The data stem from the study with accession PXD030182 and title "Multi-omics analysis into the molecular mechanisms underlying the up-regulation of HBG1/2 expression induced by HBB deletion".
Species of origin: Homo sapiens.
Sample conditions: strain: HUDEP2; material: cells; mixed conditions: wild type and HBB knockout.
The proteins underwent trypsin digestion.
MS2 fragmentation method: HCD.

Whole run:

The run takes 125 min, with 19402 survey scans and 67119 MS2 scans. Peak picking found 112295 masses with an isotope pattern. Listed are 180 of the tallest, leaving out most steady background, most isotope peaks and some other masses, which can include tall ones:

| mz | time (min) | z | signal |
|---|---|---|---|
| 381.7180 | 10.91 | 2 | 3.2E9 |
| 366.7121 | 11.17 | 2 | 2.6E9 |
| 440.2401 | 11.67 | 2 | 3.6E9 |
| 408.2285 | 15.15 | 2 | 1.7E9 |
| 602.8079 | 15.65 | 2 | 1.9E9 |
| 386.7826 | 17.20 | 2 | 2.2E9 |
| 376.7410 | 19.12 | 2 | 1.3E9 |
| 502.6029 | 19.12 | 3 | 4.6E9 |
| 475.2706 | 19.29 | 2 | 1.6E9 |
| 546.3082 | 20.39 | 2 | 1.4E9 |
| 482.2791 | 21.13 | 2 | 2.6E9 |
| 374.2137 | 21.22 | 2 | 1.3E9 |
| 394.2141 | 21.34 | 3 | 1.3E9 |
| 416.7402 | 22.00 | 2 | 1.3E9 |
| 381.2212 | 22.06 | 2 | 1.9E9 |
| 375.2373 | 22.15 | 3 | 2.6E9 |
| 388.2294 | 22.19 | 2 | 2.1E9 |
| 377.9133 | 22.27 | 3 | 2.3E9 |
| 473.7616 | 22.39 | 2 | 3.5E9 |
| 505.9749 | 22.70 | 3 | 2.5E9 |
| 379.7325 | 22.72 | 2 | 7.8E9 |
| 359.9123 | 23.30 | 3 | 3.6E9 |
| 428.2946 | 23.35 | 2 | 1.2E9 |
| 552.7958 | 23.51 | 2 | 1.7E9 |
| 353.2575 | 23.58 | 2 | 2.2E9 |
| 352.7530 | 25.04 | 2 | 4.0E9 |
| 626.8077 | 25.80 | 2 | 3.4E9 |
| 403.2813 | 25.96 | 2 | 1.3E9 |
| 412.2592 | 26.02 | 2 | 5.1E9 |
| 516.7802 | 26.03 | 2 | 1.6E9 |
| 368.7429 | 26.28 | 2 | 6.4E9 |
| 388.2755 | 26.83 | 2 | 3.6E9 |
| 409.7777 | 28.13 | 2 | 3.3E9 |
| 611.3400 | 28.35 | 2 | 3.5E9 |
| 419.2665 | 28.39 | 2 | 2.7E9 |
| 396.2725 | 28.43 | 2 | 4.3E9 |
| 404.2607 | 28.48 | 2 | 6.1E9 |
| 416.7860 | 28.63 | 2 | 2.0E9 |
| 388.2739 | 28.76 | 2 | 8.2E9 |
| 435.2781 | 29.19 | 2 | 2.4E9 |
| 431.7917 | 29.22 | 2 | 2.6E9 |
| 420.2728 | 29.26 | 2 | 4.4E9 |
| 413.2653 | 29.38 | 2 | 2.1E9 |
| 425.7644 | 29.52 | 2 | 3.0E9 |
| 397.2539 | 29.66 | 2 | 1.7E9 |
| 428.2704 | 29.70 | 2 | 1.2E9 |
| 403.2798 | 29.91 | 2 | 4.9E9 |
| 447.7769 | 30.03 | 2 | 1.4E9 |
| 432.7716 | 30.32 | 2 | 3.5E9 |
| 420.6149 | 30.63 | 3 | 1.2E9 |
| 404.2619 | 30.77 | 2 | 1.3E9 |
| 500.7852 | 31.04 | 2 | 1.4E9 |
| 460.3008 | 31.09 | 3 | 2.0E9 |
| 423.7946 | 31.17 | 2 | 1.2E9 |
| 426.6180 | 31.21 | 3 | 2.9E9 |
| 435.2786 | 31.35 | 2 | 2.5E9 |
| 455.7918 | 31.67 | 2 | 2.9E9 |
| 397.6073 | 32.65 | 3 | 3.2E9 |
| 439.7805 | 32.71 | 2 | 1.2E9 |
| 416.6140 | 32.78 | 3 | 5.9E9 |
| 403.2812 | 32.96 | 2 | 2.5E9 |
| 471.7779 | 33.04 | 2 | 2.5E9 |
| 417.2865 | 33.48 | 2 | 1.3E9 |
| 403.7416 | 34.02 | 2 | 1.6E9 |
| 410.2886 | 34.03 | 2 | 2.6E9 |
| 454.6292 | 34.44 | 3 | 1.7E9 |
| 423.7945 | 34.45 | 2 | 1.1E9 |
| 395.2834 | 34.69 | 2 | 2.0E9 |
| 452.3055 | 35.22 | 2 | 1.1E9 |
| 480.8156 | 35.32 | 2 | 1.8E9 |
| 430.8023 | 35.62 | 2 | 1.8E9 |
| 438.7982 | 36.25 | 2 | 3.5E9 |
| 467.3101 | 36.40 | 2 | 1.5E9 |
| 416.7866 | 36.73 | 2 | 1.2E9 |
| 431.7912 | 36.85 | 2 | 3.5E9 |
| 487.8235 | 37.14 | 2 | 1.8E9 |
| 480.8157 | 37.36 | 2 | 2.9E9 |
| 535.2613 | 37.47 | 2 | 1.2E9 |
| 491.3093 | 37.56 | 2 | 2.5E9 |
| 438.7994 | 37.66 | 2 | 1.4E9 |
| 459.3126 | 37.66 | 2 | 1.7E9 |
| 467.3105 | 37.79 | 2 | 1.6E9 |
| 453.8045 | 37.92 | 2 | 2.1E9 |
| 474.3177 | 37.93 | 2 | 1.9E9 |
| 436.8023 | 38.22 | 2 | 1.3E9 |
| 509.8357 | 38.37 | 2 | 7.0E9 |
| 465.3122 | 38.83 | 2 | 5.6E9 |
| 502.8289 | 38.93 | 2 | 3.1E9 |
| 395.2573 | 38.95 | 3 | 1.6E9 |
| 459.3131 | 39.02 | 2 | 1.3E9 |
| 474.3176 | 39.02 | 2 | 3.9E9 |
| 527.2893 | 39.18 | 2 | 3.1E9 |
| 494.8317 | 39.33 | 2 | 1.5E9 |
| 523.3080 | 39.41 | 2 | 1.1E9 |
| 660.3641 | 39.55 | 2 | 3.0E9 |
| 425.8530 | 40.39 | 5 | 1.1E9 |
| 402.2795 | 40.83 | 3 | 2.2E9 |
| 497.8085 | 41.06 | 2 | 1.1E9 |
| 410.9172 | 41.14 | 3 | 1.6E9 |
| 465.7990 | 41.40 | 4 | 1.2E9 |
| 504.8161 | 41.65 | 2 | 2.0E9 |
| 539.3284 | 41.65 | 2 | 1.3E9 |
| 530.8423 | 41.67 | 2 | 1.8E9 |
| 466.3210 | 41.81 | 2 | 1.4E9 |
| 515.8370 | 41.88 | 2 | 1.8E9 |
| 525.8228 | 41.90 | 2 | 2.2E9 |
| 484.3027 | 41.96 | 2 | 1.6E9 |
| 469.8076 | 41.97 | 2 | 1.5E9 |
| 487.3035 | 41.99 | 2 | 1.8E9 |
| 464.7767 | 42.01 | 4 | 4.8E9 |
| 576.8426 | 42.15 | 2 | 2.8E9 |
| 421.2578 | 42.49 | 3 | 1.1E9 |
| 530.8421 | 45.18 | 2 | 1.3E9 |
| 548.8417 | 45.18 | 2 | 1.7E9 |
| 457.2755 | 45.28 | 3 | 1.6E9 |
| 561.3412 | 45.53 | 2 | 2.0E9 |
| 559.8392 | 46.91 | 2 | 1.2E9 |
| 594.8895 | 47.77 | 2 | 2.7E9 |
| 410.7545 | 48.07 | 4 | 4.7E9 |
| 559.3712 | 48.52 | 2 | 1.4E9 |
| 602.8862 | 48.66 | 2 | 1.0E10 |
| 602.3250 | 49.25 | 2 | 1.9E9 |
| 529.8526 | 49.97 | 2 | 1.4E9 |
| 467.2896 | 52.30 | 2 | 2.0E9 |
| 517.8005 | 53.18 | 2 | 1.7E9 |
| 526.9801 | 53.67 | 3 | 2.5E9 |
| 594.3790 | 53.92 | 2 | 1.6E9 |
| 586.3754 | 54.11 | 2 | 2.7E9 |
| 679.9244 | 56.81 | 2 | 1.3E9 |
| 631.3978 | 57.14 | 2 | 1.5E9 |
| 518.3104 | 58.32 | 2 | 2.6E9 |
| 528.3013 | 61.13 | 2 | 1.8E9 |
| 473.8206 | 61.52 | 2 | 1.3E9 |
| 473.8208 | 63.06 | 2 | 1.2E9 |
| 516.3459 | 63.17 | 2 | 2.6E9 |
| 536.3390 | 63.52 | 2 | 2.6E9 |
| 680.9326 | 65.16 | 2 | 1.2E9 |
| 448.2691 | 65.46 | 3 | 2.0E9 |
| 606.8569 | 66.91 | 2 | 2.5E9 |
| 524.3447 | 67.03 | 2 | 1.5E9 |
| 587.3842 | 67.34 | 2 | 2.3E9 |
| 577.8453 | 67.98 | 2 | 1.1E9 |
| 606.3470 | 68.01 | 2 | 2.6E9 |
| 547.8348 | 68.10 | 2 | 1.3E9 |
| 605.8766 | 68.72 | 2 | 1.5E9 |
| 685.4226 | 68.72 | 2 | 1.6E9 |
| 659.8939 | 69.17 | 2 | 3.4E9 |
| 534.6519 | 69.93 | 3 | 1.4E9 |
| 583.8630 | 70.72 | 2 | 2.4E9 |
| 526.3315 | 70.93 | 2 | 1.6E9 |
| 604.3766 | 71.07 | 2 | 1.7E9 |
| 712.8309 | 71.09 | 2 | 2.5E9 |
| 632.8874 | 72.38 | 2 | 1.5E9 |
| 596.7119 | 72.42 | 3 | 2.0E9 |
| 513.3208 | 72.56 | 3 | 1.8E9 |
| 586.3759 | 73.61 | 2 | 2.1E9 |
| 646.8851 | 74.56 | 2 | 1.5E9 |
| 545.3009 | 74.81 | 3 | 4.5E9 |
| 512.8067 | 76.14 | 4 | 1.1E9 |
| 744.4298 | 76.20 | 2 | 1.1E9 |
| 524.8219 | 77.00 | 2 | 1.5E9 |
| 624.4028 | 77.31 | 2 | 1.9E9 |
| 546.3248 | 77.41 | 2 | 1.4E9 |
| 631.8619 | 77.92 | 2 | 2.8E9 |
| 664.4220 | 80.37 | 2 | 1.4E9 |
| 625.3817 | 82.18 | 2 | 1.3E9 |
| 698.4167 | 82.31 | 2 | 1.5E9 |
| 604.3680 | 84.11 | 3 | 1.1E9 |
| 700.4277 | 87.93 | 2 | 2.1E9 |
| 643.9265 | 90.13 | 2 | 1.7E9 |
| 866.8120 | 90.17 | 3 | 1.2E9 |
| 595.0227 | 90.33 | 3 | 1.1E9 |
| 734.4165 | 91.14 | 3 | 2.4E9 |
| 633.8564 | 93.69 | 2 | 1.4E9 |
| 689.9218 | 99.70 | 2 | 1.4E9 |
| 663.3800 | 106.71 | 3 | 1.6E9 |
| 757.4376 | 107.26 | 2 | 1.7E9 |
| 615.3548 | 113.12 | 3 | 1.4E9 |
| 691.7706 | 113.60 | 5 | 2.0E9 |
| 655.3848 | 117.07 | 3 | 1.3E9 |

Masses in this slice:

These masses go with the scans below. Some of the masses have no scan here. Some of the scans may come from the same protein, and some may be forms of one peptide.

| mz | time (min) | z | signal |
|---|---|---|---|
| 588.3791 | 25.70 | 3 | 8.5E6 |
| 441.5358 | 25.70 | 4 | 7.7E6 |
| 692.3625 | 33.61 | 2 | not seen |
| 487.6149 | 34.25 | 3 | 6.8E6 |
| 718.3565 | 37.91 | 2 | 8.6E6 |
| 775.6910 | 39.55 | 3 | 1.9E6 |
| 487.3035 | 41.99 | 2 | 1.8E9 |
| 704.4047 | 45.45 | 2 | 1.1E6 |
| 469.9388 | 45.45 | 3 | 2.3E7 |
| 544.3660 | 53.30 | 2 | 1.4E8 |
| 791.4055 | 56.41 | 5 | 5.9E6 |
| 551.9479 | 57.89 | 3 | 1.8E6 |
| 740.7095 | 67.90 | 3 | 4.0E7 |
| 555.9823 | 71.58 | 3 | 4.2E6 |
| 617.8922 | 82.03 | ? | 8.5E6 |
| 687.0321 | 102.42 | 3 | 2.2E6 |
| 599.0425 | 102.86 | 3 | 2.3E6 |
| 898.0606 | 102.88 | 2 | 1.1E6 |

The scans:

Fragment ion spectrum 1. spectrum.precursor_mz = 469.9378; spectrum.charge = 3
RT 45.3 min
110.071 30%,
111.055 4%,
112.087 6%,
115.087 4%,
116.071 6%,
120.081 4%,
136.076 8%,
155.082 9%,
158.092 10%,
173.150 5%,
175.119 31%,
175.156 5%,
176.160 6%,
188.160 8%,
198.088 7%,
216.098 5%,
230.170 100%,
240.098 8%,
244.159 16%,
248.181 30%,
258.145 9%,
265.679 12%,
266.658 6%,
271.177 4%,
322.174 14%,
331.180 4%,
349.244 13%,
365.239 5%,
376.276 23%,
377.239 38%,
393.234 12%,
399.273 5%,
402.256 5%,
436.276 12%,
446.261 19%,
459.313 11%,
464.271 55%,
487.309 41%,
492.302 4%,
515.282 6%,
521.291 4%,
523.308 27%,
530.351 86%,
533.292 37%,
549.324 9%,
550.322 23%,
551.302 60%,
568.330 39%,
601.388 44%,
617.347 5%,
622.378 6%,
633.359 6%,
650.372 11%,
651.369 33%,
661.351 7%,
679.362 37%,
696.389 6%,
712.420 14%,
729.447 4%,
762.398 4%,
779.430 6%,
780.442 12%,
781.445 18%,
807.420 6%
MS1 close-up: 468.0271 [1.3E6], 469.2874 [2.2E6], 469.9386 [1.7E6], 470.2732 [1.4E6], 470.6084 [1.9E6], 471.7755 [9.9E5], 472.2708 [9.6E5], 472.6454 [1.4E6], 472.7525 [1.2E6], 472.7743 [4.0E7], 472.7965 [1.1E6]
Possible sequences: {"[+229.1629]-FSSQQAAT[-18.0106]K[+229.1629]": "90%"}
Protein: PC4 and SFRS1-interacting protein (PSIP1, O75475)
Annotation: whole tag (230.170) | y3 (530.351) | b3 (551.302) | b2 (464.271) | y4 (601.388) | b1 (377.239) | b4 (679.362) | b3-H2O (533.292) | a4 (651.369) | a3 (523.308) | y1 (376.276) | b2-H2O (446.261) | y5-NH3 (712.420) | a1 (349.244) | y3²⁺ (265.679) | a2 (436.276) | y2 (459.313) | internal-AT[-18.0106] (155.082) | b4-H2O (661.351) | internal-SQ-H2O (198.088) | b5 (807.420) | a5 (779.430) | internal-SQ (216.098) | y5 (729.447) | imm. F (120.081)

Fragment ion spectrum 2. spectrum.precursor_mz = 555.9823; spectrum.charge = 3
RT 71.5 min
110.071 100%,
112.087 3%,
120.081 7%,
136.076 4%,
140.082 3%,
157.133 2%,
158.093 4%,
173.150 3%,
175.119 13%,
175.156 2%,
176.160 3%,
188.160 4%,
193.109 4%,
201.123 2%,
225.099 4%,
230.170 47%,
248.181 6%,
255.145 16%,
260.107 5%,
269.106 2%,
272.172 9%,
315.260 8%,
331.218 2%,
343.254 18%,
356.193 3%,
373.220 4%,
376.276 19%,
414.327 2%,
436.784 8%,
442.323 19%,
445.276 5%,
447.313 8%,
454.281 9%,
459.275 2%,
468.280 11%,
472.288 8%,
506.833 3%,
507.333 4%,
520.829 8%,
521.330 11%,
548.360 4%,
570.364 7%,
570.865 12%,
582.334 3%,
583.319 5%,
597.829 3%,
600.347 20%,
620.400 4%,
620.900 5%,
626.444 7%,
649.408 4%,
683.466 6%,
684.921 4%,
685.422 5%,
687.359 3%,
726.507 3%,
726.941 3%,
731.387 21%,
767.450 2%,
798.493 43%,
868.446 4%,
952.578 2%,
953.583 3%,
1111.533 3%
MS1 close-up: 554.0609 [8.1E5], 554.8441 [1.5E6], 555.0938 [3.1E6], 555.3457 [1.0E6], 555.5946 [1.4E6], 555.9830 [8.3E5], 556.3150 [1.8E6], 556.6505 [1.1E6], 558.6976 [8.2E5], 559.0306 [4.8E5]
Possible sequences: {"[+229.1629]-LVLAGDHMQVTPR": "99%"}
Protein: 3'-5' exoribonuclease HELZ2 (HELZ2, Q9BYK8)
Annotation: imm. H (110.071) | whole tag (230.170) | b6 (798.493) | y6 (731.387) | y5 (600.347) | b2 (442.323) | b1 (343.254) | y2-NH3 (255.145) | y1 (175.119) | b7²⁺ (468.280) | y2 (272.172) | y4-H2O (454.281) | a1 (315.260) | y4 (472.288) | b4 (626.444) | b5 (683.466) | internal-MQ (260.107) | y5-NH3 (583.319) | y1-NH3 (158.093) | y3 (373.220) | y7 (868.446) | imm. R-NH3 (112.087) | y10 (1111.533) | y3-NH3 (356.193) | y5-H2O (582.334) | b9²⁺ (597.829) | a2 (414.327) | internal-VT (201.123) | b7-H2O²⁺ (459.275) | internal-HM (269.106)

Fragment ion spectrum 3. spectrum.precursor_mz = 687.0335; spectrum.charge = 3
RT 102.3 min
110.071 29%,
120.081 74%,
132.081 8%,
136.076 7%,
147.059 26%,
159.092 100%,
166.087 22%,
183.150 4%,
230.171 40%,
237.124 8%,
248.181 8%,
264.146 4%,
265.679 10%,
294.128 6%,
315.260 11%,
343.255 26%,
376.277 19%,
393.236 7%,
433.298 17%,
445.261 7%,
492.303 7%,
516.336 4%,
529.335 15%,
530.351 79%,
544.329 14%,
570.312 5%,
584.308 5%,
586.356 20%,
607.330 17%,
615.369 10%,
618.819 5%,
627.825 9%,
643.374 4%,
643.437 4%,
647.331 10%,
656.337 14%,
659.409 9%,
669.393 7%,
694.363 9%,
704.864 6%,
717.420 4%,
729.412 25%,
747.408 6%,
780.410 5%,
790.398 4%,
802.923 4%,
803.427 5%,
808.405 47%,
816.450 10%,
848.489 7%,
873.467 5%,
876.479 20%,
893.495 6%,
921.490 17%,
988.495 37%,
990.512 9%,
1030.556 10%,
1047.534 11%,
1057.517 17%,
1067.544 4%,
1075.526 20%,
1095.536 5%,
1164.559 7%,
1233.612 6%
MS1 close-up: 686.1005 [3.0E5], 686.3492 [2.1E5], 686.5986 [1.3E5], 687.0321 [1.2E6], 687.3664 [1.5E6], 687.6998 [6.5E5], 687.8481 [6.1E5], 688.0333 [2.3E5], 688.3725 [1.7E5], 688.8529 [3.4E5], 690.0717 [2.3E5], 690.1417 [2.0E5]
Possible sequences: {"[+229.1629]-YVDSNLC[+71.0371]C[+71.0371]FIPGK[+229.1629]": "90%"}
Protein: F-box only protein 28 (FBXO28, Q9NVF7)
Annotation: y3 (530.351) | imm. F (120.081) | b5 (808.405) | whole tag (230.171) | y1 (376.277) | y2 (433.298) | b3 (607.330) | b6 (921.490) | y3²⁺ (265.679) | b4 (694.363) | imm. Y (136.076) | b2 (492.303) | b1 (393.236) | a6 (893.495) | a5 (780.410) | b7 (1095.536) | y4 (643.437) | a7 (1067.544) | b5-H2O (790.398)

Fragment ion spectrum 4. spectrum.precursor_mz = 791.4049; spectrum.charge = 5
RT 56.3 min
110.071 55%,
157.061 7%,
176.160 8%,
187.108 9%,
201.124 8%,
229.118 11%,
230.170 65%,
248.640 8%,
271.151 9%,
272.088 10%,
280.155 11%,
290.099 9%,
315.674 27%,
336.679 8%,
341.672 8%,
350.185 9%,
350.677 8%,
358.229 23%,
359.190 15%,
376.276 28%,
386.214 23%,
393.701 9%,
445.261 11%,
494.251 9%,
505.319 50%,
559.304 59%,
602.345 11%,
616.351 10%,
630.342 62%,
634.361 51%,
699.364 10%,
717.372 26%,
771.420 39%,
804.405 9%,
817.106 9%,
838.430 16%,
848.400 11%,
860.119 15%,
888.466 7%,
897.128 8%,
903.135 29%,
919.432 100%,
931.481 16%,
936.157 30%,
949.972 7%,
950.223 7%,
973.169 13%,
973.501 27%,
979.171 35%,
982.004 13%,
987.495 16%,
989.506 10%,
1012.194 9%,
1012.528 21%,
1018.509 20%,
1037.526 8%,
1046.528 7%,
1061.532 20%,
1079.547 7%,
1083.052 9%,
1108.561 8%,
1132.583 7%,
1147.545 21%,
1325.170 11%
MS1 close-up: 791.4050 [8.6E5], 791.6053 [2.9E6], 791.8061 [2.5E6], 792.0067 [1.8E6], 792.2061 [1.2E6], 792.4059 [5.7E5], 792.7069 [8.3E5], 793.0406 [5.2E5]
Possible sequences: {"[+229.1629]-QSNASSDVEVEEK[+229.1629]ETSVSK[+229.1629]EDTDHEEK[+229.1629]": "99%"}
Protein: PC4 and SFRS1-interacting protein (PSIP1, O75475)
Annotation: b7 (919.432) | whole tag (230.170) | b4 (630.342) | b3 (559.304) | imm. H (110.071) | y3 (634.361) | y2 (505.319) | y4 (771.420) | y19³⁺ (979.171) | y18³⁺ (936.157) | y17³⁺ (903.135) | y1 (376.276) | y13-NH3²⁺ (973.501) | b5 (717.372) | y4²⁺ (386.214) | b1 (358.229) | b9 (1147.545) | y20³⁺ isotope (1012.528) | b23³⁺ (1061.532) | b8 (1018.509) | y10²⁺ (838.430) | y6 (987.495) | b13²⁺ (931.481) | y16³⁺ (860.119) | y13²⁺ (982.004) | b2 (445.261) | a4 (602.345) | internal-VE (229.118) | internal-SSD-H2O (272.088) | y3-H2O (616.351) | b21³⁺ (989.506) | b5-H2O (699.364) | internal-SSD (290.099) | y15³⁺ (817.106) | b6 (804.405) | internal-SV (187.108) | y20³⁺ (1012.194) | y6²⁺ (494.251) | internal-VE-CO (201.124) | y23³⁺ (1108.561) | b15-H2O²⁺ (1037.526) | b15²⁺ (1046.528) | y22³⁺ (1079.547)

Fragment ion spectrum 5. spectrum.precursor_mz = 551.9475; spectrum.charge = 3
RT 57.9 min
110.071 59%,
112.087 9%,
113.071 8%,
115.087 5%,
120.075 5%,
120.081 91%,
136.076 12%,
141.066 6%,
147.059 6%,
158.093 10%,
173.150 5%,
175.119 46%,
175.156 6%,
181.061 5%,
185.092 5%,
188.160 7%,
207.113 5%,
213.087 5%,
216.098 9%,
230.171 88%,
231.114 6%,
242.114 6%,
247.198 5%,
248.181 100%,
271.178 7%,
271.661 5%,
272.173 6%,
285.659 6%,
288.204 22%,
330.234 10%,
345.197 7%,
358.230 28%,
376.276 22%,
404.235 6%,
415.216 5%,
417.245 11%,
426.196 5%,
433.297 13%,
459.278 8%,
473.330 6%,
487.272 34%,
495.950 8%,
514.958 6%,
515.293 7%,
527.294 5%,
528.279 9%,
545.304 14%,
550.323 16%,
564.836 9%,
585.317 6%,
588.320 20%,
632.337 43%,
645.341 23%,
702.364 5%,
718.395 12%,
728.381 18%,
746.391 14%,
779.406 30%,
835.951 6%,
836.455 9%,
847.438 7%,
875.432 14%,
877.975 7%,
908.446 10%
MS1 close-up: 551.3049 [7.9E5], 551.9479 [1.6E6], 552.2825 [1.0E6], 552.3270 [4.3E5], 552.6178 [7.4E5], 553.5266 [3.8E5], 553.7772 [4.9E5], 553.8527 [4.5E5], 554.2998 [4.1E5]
Possible sequences: {"[+229.1629]-QETGTEFSQELR": "99%"}
Protein: IQ calmodulin-binding motif-containing protein 1 (IQCB1, Q15051)
Annotation: imm. F (120.081) | whole tag (230.171) | y1 (175.119) | y5 (632.337) | b2 (487.272) | y6 (779.406) | b1 (358.230) | b4 (645.341) | y2 (288.204) | b3 (588.320) | b5-H2O (728.381) | y4 (545.304) | b5 (746.391) | b6 (875.432) | a5 (718.395) | y3 (417.245) | y7 (908.446) | a1 (330.234) | y1-NH3 (158.093) | imm. R-NH3 (112.087) | y4-NH3 (528.279) | internal-SQ (216.098) | a2 (459.278) | a6 (847.438) | y2-NH3 (271.178) | y4-H2O (527.294)

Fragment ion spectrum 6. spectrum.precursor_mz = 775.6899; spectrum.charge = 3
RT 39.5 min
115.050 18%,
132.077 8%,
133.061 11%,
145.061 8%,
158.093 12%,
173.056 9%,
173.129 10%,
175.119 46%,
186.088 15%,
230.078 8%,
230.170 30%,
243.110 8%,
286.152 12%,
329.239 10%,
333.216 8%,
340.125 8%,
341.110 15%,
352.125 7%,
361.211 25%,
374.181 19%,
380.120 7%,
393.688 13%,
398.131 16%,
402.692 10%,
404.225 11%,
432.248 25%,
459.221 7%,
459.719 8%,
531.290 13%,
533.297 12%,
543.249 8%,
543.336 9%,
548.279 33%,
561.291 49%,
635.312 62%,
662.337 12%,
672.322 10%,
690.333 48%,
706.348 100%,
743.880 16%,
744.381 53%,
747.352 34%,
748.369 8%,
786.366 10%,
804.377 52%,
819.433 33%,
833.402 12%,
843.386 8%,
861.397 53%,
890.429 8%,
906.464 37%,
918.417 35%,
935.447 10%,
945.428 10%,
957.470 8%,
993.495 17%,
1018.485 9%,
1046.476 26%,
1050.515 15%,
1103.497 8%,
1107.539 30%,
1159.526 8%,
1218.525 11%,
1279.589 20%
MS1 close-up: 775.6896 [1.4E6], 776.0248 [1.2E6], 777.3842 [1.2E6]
Possible sequences: {"[+229.1629]-MAEEGGGGQGDGGSSLASGSTQR": "99%"}
Protein: F-box only protein 28 (FBXO28, Q9NVF7)
Annotation: y7 (706.348) | y6 (635.312) | b7 (861.397) | b6 (804.377) | b3 (561.291) | b4 (690.333) | y1 (175.119) | y9 (906.464) | b8 (918.417) | b5 (747.352) | y5 (548.279) | y8 (819.433) | y12 (1107.539) | whole tag (230.170) | b9 (1046.476) | b2 (432.248) | b1 (361.211) | y14 (1279.589) | internal-GG (115.050) | y10 (993.495) | internal-GQ (186.088) | y11 (1050.515) | y1-NH3 (158.093) | a7 (833.402) | a4 (662.337) | a3 (533.297) | y2-NH3 (286.152) | b11 (1218.525) | y3 (404.225) | b6-H2O (786.366) | b4-H2O (672.322) | a9 (1018.485) | internal-GD (173.056) | internal-GDG (230.078) | a1 (333.216) | a8 (890.429) | b7-H2O (843.386) | internal-GGQ (243.110) | internal-GS (145.061) | b10 (1103.497)

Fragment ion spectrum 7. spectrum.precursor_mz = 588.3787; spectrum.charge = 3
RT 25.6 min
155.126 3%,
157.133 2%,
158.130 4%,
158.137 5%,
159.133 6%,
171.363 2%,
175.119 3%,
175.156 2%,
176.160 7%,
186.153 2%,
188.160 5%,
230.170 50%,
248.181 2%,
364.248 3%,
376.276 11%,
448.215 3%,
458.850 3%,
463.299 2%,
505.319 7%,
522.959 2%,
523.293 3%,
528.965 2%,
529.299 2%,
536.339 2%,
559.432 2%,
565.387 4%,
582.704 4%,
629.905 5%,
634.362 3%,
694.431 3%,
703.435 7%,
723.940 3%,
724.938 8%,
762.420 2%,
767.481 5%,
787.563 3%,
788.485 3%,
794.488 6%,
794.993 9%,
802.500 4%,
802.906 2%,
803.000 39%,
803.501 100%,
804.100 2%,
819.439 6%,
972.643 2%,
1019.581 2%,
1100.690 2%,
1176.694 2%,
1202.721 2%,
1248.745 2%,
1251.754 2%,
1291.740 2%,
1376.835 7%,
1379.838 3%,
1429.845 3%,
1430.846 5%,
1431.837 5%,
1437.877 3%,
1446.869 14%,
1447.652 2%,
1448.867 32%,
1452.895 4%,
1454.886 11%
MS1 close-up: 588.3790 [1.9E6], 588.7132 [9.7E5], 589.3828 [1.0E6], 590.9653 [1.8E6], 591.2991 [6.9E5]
Possible sequences: {"[+229.1629]-K[+229.1629]K[+229.1629]GQEEK[+229.1629]": "90%"}
Protein: PC4 and SFRS1-interacting protein (PSIP1, O75475)
Annotation: whole tag (230.170) | y1 (376.276) | y2 (505.319) | y5 (819.439) | b5²⁺ (629.905) | p-NH3³⁺ (582.704) | b4²⁺ (565.387) | b6²⁺ (694.431) | y3 (634.362) | y6 (1176.694) | a1 (559.432) | y4 (762.420)

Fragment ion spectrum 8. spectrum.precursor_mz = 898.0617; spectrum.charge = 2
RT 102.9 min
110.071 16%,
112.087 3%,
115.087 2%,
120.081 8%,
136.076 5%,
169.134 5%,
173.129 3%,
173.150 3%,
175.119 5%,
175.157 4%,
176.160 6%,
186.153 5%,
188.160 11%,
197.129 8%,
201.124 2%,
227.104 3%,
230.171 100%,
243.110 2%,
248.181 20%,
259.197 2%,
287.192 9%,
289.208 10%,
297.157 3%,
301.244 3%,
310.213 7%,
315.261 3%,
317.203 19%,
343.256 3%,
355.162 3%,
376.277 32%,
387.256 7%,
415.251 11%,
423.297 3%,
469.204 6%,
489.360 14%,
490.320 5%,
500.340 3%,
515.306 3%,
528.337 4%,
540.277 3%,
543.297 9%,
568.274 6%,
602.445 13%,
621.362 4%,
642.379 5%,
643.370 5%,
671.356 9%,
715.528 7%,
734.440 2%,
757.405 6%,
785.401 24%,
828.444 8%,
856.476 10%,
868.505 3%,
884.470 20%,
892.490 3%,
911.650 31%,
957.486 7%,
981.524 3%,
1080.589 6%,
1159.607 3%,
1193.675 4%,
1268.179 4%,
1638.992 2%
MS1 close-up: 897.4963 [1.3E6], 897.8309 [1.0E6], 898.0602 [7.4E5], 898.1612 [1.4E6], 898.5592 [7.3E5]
Possible sequences: {"[+229.1629]-SPEQNVPVILLK[+229.1629]": "99%"}
Protein: IQ calmodulin-binding motif-containing protein 1 (IQCB1, Q15051)
Annotation: whole tag (230.171) | y1 (376.277) | y6 (911.650) | b5 (785.401) | b6 (884.470) | b1 (317.203) | y2 (489.360) | y3 (602.445) | a1 (289.208) | a6 (856.476) | b3 (543.297) | b4 (671.356) | y4 (715.528) | internal-PVI (310.213) | a5 (757.405) | internal-PEQN (469.204) | b8 (1080.589) | internal-PEQNV (568.274) | b9 (1193.675) | internal-PVIL (423.297) | internal-PEQ (355.162) | a3 (515.306) | b7 (981.524)
Probably co-isolated: [+229.1629]-GQLNADEISLRPAQSFLMNK[+229.1629] (3+, m/z 897.50): b2 (415.251) | y2 (490.320) | b3 (528.337) | y3 (621.362) | b4 (642.379) | y4 (734.440) | b6 (828.444) | b7 (957.486)

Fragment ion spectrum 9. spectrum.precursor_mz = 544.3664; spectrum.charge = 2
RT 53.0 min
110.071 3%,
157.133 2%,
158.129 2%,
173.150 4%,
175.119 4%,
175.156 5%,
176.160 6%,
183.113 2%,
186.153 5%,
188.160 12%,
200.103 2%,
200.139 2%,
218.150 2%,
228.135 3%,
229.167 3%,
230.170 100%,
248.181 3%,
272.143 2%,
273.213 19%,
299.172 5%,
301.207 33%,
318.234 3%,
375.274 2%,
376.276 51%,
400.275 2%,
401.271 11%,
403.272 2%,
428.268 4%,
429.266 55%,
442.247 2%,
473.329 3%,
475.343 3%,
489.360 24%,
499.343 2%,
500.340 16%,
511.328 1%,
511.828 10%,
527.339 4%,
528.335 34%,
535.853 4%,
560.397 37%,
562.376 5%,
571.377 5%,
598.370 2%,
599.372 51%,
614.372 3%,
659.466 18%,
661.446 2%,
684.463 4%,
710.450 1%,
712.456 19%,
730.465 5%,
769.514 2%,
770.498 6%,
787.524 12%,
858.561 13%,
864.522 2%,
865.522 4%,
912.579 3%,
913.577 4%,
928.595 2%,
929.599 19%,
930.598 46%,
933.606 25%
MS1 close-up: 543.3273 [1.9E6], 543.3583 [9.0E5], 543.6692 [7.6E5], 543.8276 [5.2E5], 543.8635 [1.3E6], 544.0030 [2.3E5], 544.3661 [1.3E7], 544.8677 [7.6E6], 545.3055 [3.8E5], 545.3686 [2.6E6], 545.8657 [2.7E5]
Possible sequences: unknown

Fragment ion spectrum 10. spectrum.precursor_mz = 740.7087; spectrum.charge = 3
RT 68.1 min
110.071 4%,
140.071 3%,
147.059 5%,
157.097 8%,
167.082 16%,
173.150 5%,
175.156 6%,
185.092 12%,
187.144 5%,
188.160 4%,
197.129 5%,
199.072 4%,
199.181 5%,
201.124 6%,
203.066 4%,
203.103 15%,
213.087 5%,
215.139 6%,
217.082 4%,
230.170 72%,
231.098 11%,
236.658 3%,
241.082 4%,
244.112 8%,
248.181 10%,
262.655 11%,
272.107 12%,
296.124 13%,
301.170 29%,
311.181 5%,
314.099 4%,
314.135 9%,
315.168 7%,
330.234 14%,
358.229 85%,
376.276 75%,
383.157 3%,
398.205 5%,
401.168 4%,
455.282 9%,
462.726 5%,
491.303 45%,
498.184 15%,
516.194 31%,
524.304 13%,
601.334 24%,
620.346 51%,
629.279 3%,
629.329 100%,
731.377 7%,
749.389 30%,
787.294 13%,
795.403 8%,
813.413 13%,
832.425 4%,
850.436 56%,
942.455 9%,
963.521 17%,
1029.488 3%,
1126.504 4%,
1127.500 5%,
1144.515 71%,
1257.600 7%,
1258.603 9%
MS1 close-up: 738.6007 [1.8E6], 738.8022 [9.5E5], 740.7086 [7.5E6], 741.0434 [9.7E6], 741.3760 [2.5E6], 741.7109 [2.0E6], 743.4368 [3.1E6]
Possible sequences: {"[+229.1629]-QPC[+71.0371]PSESDIITEEDK[+229.1629]": "90%"}
Protein: PC4 and SFRS1-interacting protein (PSIP1, O75475)
Annotation: b3 (629.329) | b1 (358.229) | y1 (376.276) | whole tag (230.170) | b8 (1144.515) | y5 (850.436) | y3 (620.346) | y2 (491.303) | internal-PSESD (516.194) | y4 (749.389) | a3 (601.334) | y6 (963.521) | internal-PS-H2O (167.082) | internal-TE-CO (203.103) | a1 (330.234) | internal-PSE-H2O (296.124) | b5 (813.413) | internal-PS (185.092) | internal-PC[+71.0371] (272.107) | internal-TE (231.098) | b2 (455.282) | b9 isotope (1258.603) | b6 (942.455) | internal-PSE (314.135) | internal-PS-CO (157.097) | internal-PC[+71.0371]-CO (244.112) | b5-H2O (795.403) | b9 (1257.600) | y4-H2O (731.377) | internal-IT (215.139) | internal-IT-H2O (197.129) | internal-IT-CO (187.144) | internal-TE-H2O (213.087) | y5-H2O (832.425) | internal-SD (203.066) | internal-SE (217.082) | internal-SE-H2O (199.072) | internal-PSES (401.168) | b8-H2O (1126.504) | b7 (1029.488) | internal-PSESDI (629.279)

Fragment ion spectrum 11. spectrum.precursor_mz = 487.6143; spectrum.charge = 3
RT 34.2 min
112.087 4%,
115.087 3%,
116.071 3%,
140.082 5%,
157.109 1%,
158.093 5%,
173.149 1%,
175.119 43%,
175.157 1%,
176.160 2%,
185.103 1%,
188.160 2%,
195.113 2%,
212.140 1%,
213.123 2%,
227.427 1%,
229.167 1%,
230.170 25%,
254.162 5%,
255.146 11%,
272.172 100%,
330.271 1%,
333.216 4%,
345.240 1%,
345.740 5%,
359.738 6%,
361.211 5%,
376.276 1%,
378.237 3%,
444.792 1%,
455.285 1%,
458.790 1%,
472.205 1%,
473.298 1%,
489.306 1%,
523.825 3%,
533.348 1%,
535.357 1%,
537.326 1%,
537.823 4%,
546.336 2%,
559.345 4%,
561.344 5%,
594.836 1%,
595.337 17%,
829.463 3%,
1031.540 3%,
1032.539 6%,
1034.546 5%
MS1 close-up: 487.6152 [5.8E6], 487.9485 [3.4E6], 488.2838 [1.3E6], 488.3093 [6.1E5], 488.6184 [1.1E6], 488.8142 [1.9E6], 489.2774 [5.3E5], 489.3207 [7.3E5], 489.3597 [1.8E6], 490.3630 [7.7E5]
Possible sequences: {"[+229.1629]-MK[+229.1629]PTGTDPR": "80%"}
Protein: IQ calmodulin-binding motif-containing protein 1 (IQCB1, Q15051), if the peptide is right
Annotation: y2 (272.172) | y1 (175.119) | whole tag (230.170) | b7²⁺ (595.337) | y2-NH3 (255.146) | b2²⁺ (359.738) | b1 (361.211) | y1-NH3 (158.093) | y2-H2O (254.162) | a1 (333.216) | imm. R-NH3 (112.087) | b6²⁺ (537.823) | internal-PTGTD (472.205) | y1-H2O (157.109) | b4²⁺ (458.790)

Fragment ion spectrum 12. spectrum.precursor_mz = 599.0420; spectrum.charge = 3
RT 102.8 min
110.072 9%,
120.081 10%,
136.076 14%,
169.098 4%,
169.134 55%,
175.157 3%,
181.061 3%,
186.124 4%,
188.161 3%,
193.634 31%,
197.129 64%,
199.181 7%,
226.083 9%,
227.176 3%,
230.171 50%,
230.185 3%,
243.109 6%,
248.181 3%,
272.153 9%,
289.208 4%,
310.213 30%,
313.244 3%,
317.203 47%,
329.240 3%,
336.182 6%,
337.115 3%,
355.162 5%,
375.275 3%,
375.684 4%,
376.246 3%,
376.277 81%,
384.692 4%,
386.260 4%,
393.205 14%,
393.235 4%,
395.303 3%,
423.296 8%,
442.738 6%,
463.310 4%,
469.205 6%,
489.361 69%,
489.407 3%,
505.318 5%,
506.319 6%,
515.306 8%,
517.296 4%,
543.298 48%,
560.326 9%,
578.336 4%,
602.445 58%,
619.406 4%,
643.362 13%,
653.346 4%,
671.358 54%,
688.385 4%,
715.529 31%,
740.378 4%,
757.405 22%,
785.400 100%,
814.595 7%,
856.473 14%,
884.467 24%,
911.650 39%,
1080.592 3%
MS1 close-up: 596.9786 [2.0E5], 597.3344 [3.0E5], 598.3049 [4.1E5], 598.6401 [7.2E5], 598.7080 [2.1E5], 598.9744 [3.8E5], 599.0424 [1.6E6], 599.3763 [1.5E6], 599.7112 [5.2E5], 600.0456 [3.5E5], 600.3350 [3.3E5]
Same neutral mass as scan 8, at another charge and at about the same time. Recurring here: scan 8's b5, b6, b8, y1, y2, y3, y4 and y6.
Possible sequences: {"[+229.1629]-SPEQNVPVILLK[+229.1629]": "99%"}
Protein: IQ calmodulin-binding motif-containing protein 1 (IQCB1, Q15051)
Annotation: b5 (785.400) | y1 (376.277) | y2 (489.361) | internal-VP (197.129) | y3 (602.445) | internal-VP-CO (169.134) | b4 (671.358) | whole tag (230.171) | b3 (543.298) | b1 (317.203) | y6 (911.650) | y4 (715.529) | internal-PVI (310.213) | b6 (884.467) | a5 (757.405) | a6 (856.473) | a4 (643.362) | a3 (515.306) | internal-PVIL (423.296) | y5 (814.595) | internal-IL-CO (199.181) | internal-QN (243.109) | internal-PEQN (469.205) | internal-PEQ (355.162) | a2 (386.260) | a1 (289.208) | b4-H2O (653.346) | internal-IL (227.176) | b8 (1080.592)

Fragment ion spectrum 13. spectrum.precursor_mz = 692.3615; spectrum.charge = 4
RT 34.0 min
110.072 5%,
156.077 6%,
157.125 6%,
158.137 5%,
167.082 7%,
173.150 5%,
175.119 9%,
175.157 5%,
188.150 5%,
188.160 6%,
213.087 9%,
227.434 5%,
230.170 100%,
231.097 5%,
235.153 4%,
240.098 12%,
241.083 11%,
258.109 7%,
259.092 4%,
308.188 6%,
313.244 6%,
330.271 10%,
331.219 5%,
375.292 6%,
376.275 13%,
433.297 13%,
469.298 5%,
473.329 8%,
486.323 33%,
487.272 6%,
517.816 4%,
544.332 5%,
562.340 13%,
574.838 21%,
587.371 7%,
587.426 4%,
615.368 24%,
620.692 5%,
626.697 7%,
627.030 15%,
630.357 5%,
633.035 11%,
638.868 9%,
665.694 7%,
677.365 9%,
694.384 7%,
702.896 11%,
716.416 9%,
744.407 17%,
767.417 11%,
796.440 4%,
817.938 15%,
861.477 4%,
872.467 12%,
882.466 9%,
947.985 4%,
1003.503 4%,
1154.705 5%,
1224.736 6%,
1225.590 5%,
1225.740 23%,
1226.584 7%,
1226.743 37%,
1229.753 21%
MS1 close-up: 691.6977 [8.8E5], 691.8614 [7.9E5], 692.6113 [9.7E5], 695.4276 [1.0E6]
Possible sequences: {"K[+229.1629]QEEQMETEQQNK[+229.1629]DEGK[+229.1629]": "99%"}
Protein: PC4 and SFRS1-interacting protein (PSIP1, O75475)
Annotation: whole tag (230.170) | b2 (486.323) | b3 (615.368) | y6²⁺ (574.838) | b4 (744.407) | y10²⁺ (817.938) | y1 (376.275) | y2 (433.297) | y3 (562.340) | b5 (872.467) | y8²⁺ (702.896) | y9²⁺ (767.417) | a1 (330.271) | a4 (716.416) | y4 (677.365) | y7²⁺ (638.868) | y11²⁺ (882.466) | y8-NH3²⁺ (694.384) | a3 (587.371) | b3²⁺ (308.188) | y7-NH3²⁺ (630.357) | b2-NH3 (469.298) | y3-H2O (544.332) | b2-NH3²⁺ (235.153) | y12²⁺ (947.985) | y5²⁺ (517.816) | b6 (1003.503)

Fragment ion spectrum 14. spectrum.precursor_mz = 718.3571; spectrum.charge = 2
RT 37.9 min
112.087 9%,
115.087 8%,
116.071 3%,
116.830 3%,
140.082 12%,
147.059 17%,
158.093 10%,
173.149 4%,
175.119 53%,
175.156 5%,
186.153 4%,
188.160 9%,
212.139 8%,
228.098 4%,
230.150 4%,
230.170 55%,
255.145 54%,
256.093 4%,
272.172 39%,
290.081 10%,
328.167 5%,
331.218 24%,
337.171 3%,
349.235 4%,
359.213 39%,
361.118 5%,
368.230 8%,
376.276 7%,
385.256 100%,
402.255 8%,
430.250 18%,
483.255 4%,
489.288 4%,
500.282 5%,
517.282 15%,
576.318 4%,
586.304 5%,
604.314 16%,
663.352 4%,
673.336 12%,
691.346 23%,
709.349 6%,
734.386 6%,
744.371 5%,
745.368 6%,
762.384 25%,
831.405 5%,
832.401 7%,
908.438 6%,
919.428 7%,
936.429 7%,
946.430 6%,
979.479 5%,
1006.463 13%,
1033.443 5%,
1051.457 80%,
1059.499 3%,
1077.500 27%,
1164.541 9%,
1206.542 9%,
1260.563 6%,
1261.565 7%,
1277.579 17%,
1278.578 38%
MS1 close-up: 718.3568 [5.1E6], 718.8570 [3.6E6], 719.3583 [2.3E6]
Possible sequences: {"[+229.1629]-EASSSAC[+71.0371]DLPR": "90%"}
Protein: 2-aminoethanethiol dioxygenase (ADO, Q96SZ5)
Annotation: y3 (385.256) | b8 (1051.457) | whole tag (230.170) | y2-NH3 (255.145) | y1 (175.119) | y2 (272.172) | b1 (359.213) | y10 (1077.500) | b6 (762.384) | a1 (331.218) | b5 (691.346) | b2 (430.250) | b4 (604.314) | b3 (517.282) | y9 (1006.463) | b5-H2O (673.336) | internal-C[+71.0371]D (290.081) | y1-NH3 (158.093) | imm. R-NH3 (112.087) | b9 (1164.541) | a2 (402.255) | y3-NH3 (368.230) | y7 (832.401) | y8 (919.428) | b7 (936.429) | y6 (745.368) | p-H2O²⁺ (709.349) | a7 (908.438) | a6 (734.386) | b6-H2O (744.371) | y4 (500.282) | b8-H2O (1033.443) | b4-H2O (586.304) | internal-AC[+71.0371]D (361.118) | a3 (489.288) | a5 (663.352) | a4 (576.318) | y4-NH3 (483.255) | y10-H2O (1059.499)

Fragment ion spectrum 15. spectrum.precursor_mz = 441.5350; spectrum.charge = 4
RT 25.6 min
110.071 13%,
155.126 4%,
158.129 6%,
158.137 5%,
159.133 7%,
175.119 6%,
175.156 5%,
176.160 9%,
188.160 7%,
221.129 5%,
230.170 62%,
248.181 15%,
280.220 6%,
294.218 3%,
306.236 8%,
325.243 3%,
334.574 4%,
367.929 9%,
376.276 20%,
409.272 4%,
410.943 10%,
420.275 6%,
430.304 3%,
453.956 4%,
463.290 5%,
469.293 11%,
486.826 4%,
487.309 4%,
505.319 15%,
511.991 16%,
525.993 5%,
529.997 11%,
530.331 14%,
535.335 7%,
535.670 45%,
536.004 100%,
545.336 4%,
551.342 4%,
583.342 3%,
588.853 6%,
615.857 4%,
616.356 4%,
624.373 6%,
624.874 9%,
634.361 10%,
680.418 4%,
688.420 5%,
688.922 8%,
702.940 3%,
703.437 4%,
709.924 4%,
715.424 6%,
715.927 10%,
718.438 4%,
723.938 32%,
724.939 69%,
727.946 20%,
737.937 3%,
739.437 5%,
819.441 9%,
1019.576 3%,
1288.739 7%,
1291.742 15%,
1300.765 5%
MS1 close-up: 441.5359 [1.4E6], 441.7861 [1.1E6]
Same neutral mass as scan 7, at another charge and at about the same time. Shared peaks include that scan's y1, y2, y3 and y5.
Possible sequences: {"[+229.1629]-K[+229.1629]K[+229.1629]GQEEK[+229.1629]": "90%"}
Protein: PC4 and SFRS1-interacting protein (PSIP1, O75475)
Annotation: whole tag (230.170) | y1 (376.276) | y2 (505.319) | y3 (634.361) | y5 (819.441) | y6²⁺ (588.853) | b5³⁺ (420.275) | b6³⁺ (463.290) | y3-H2O (616.356) | b3³⁺ (334.574) | y2-H2O (487.309) | b1²⁺ (294.218)

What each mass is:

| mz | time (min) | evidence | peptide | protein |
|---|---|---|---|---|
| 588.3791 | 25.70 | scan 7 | [+229.1629]-K[+229.1629]K[+229.1629]GQEEK[+229.1629] | PSIP1 |
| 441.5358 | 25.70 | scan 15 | [+229.1629]-K[+229.1629]K[+229.1629]GQEEK[+229.1629] | PSIP1 |
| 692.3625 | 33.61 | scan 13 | K[+229.1629]QEEQMETEQQNK[+229.1629]DEGK[+229.1629] | PSIP1 |
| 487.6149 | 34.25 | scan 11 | [+229.1629]-MK[+229.1629]PTGTDPR (uncertain) | IQCB1, if the peptide is right |
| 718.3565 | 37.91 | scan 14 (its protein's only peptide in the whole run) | [+229.1629]-EASSSAC[+71.0371]DLPR | ADO (rests on one peptide) |
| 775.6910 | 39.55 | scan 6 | [+229.1629]-MAEEGGGGQGDGGSSLASGSTQR | FBXO28 |
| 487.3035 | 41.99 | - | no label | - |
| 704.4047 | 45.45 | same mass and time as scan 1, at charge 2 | [+229.1629]-FSSQQAAT[-18.0106]K[+229.1629] | PSIP1 |
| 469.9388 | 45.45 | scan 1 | [+229.1629]-FSSQQAAT[-18.0106]K[+229.1629] | PSIP1 |
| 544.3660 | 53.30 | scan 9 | no label | - |
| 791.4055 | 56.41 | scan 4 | [+229.1629]-QSNASSDVEVEEK[+229.1629]ETSVSK[+229.1629]EDTDHEEK[+229.1629] | PSIP1 |
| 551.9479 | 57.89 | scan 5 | [+229.1629]-QETGTEFSQELR | IQCB1 |
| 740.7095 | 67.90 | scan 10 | [+229.1629]-QPC[+71.0371]PSESDIITEEDK[+229.1629] | PSIP1 |
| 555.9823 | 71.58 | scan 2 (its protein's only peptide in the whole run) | [+229.1629]-LVLAGDHMQVTPR | HELZ2 (rests on one peptide) |
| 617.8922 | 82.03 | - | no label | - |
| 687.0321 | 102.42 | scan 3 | [+229.1629]-YVDSNLC[+71.0371]C[+71.0371]FIPGK[+229.1629] | FBXO28 |
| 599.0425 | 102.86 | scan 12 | [+229.1629]-SPEQNVPVILLK[+229.1629] | IQCB1 |
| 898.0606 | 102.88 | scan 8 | [+229.1629]-SPEQNVPVILLK[+229.1629] | IQCB1 |

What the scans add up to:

- Scans 1, 4, 7, 10, 13 and 15: 5 peptides of PC4 and SFRS1-interacting protein (PSIP1, O75475). These scans cover residues 92-127, 202-216, 219-225 and 317-333 of its 530 residues.
- Scans 3 and 6: 2 peptides of F-box only protein 28 (FBXO28, Q9NVF7). These scans cover residues 9-31 and 160-172 of its 368 residues.
- Scans 5, 8 and 12: 2 peptides of IQ calmodulin-binding motif-containing protein 1 (IQCB1, Q15051). These scans cover residues 20-31 and 264-275 of its 598 residues. Scan 11 may belong here too.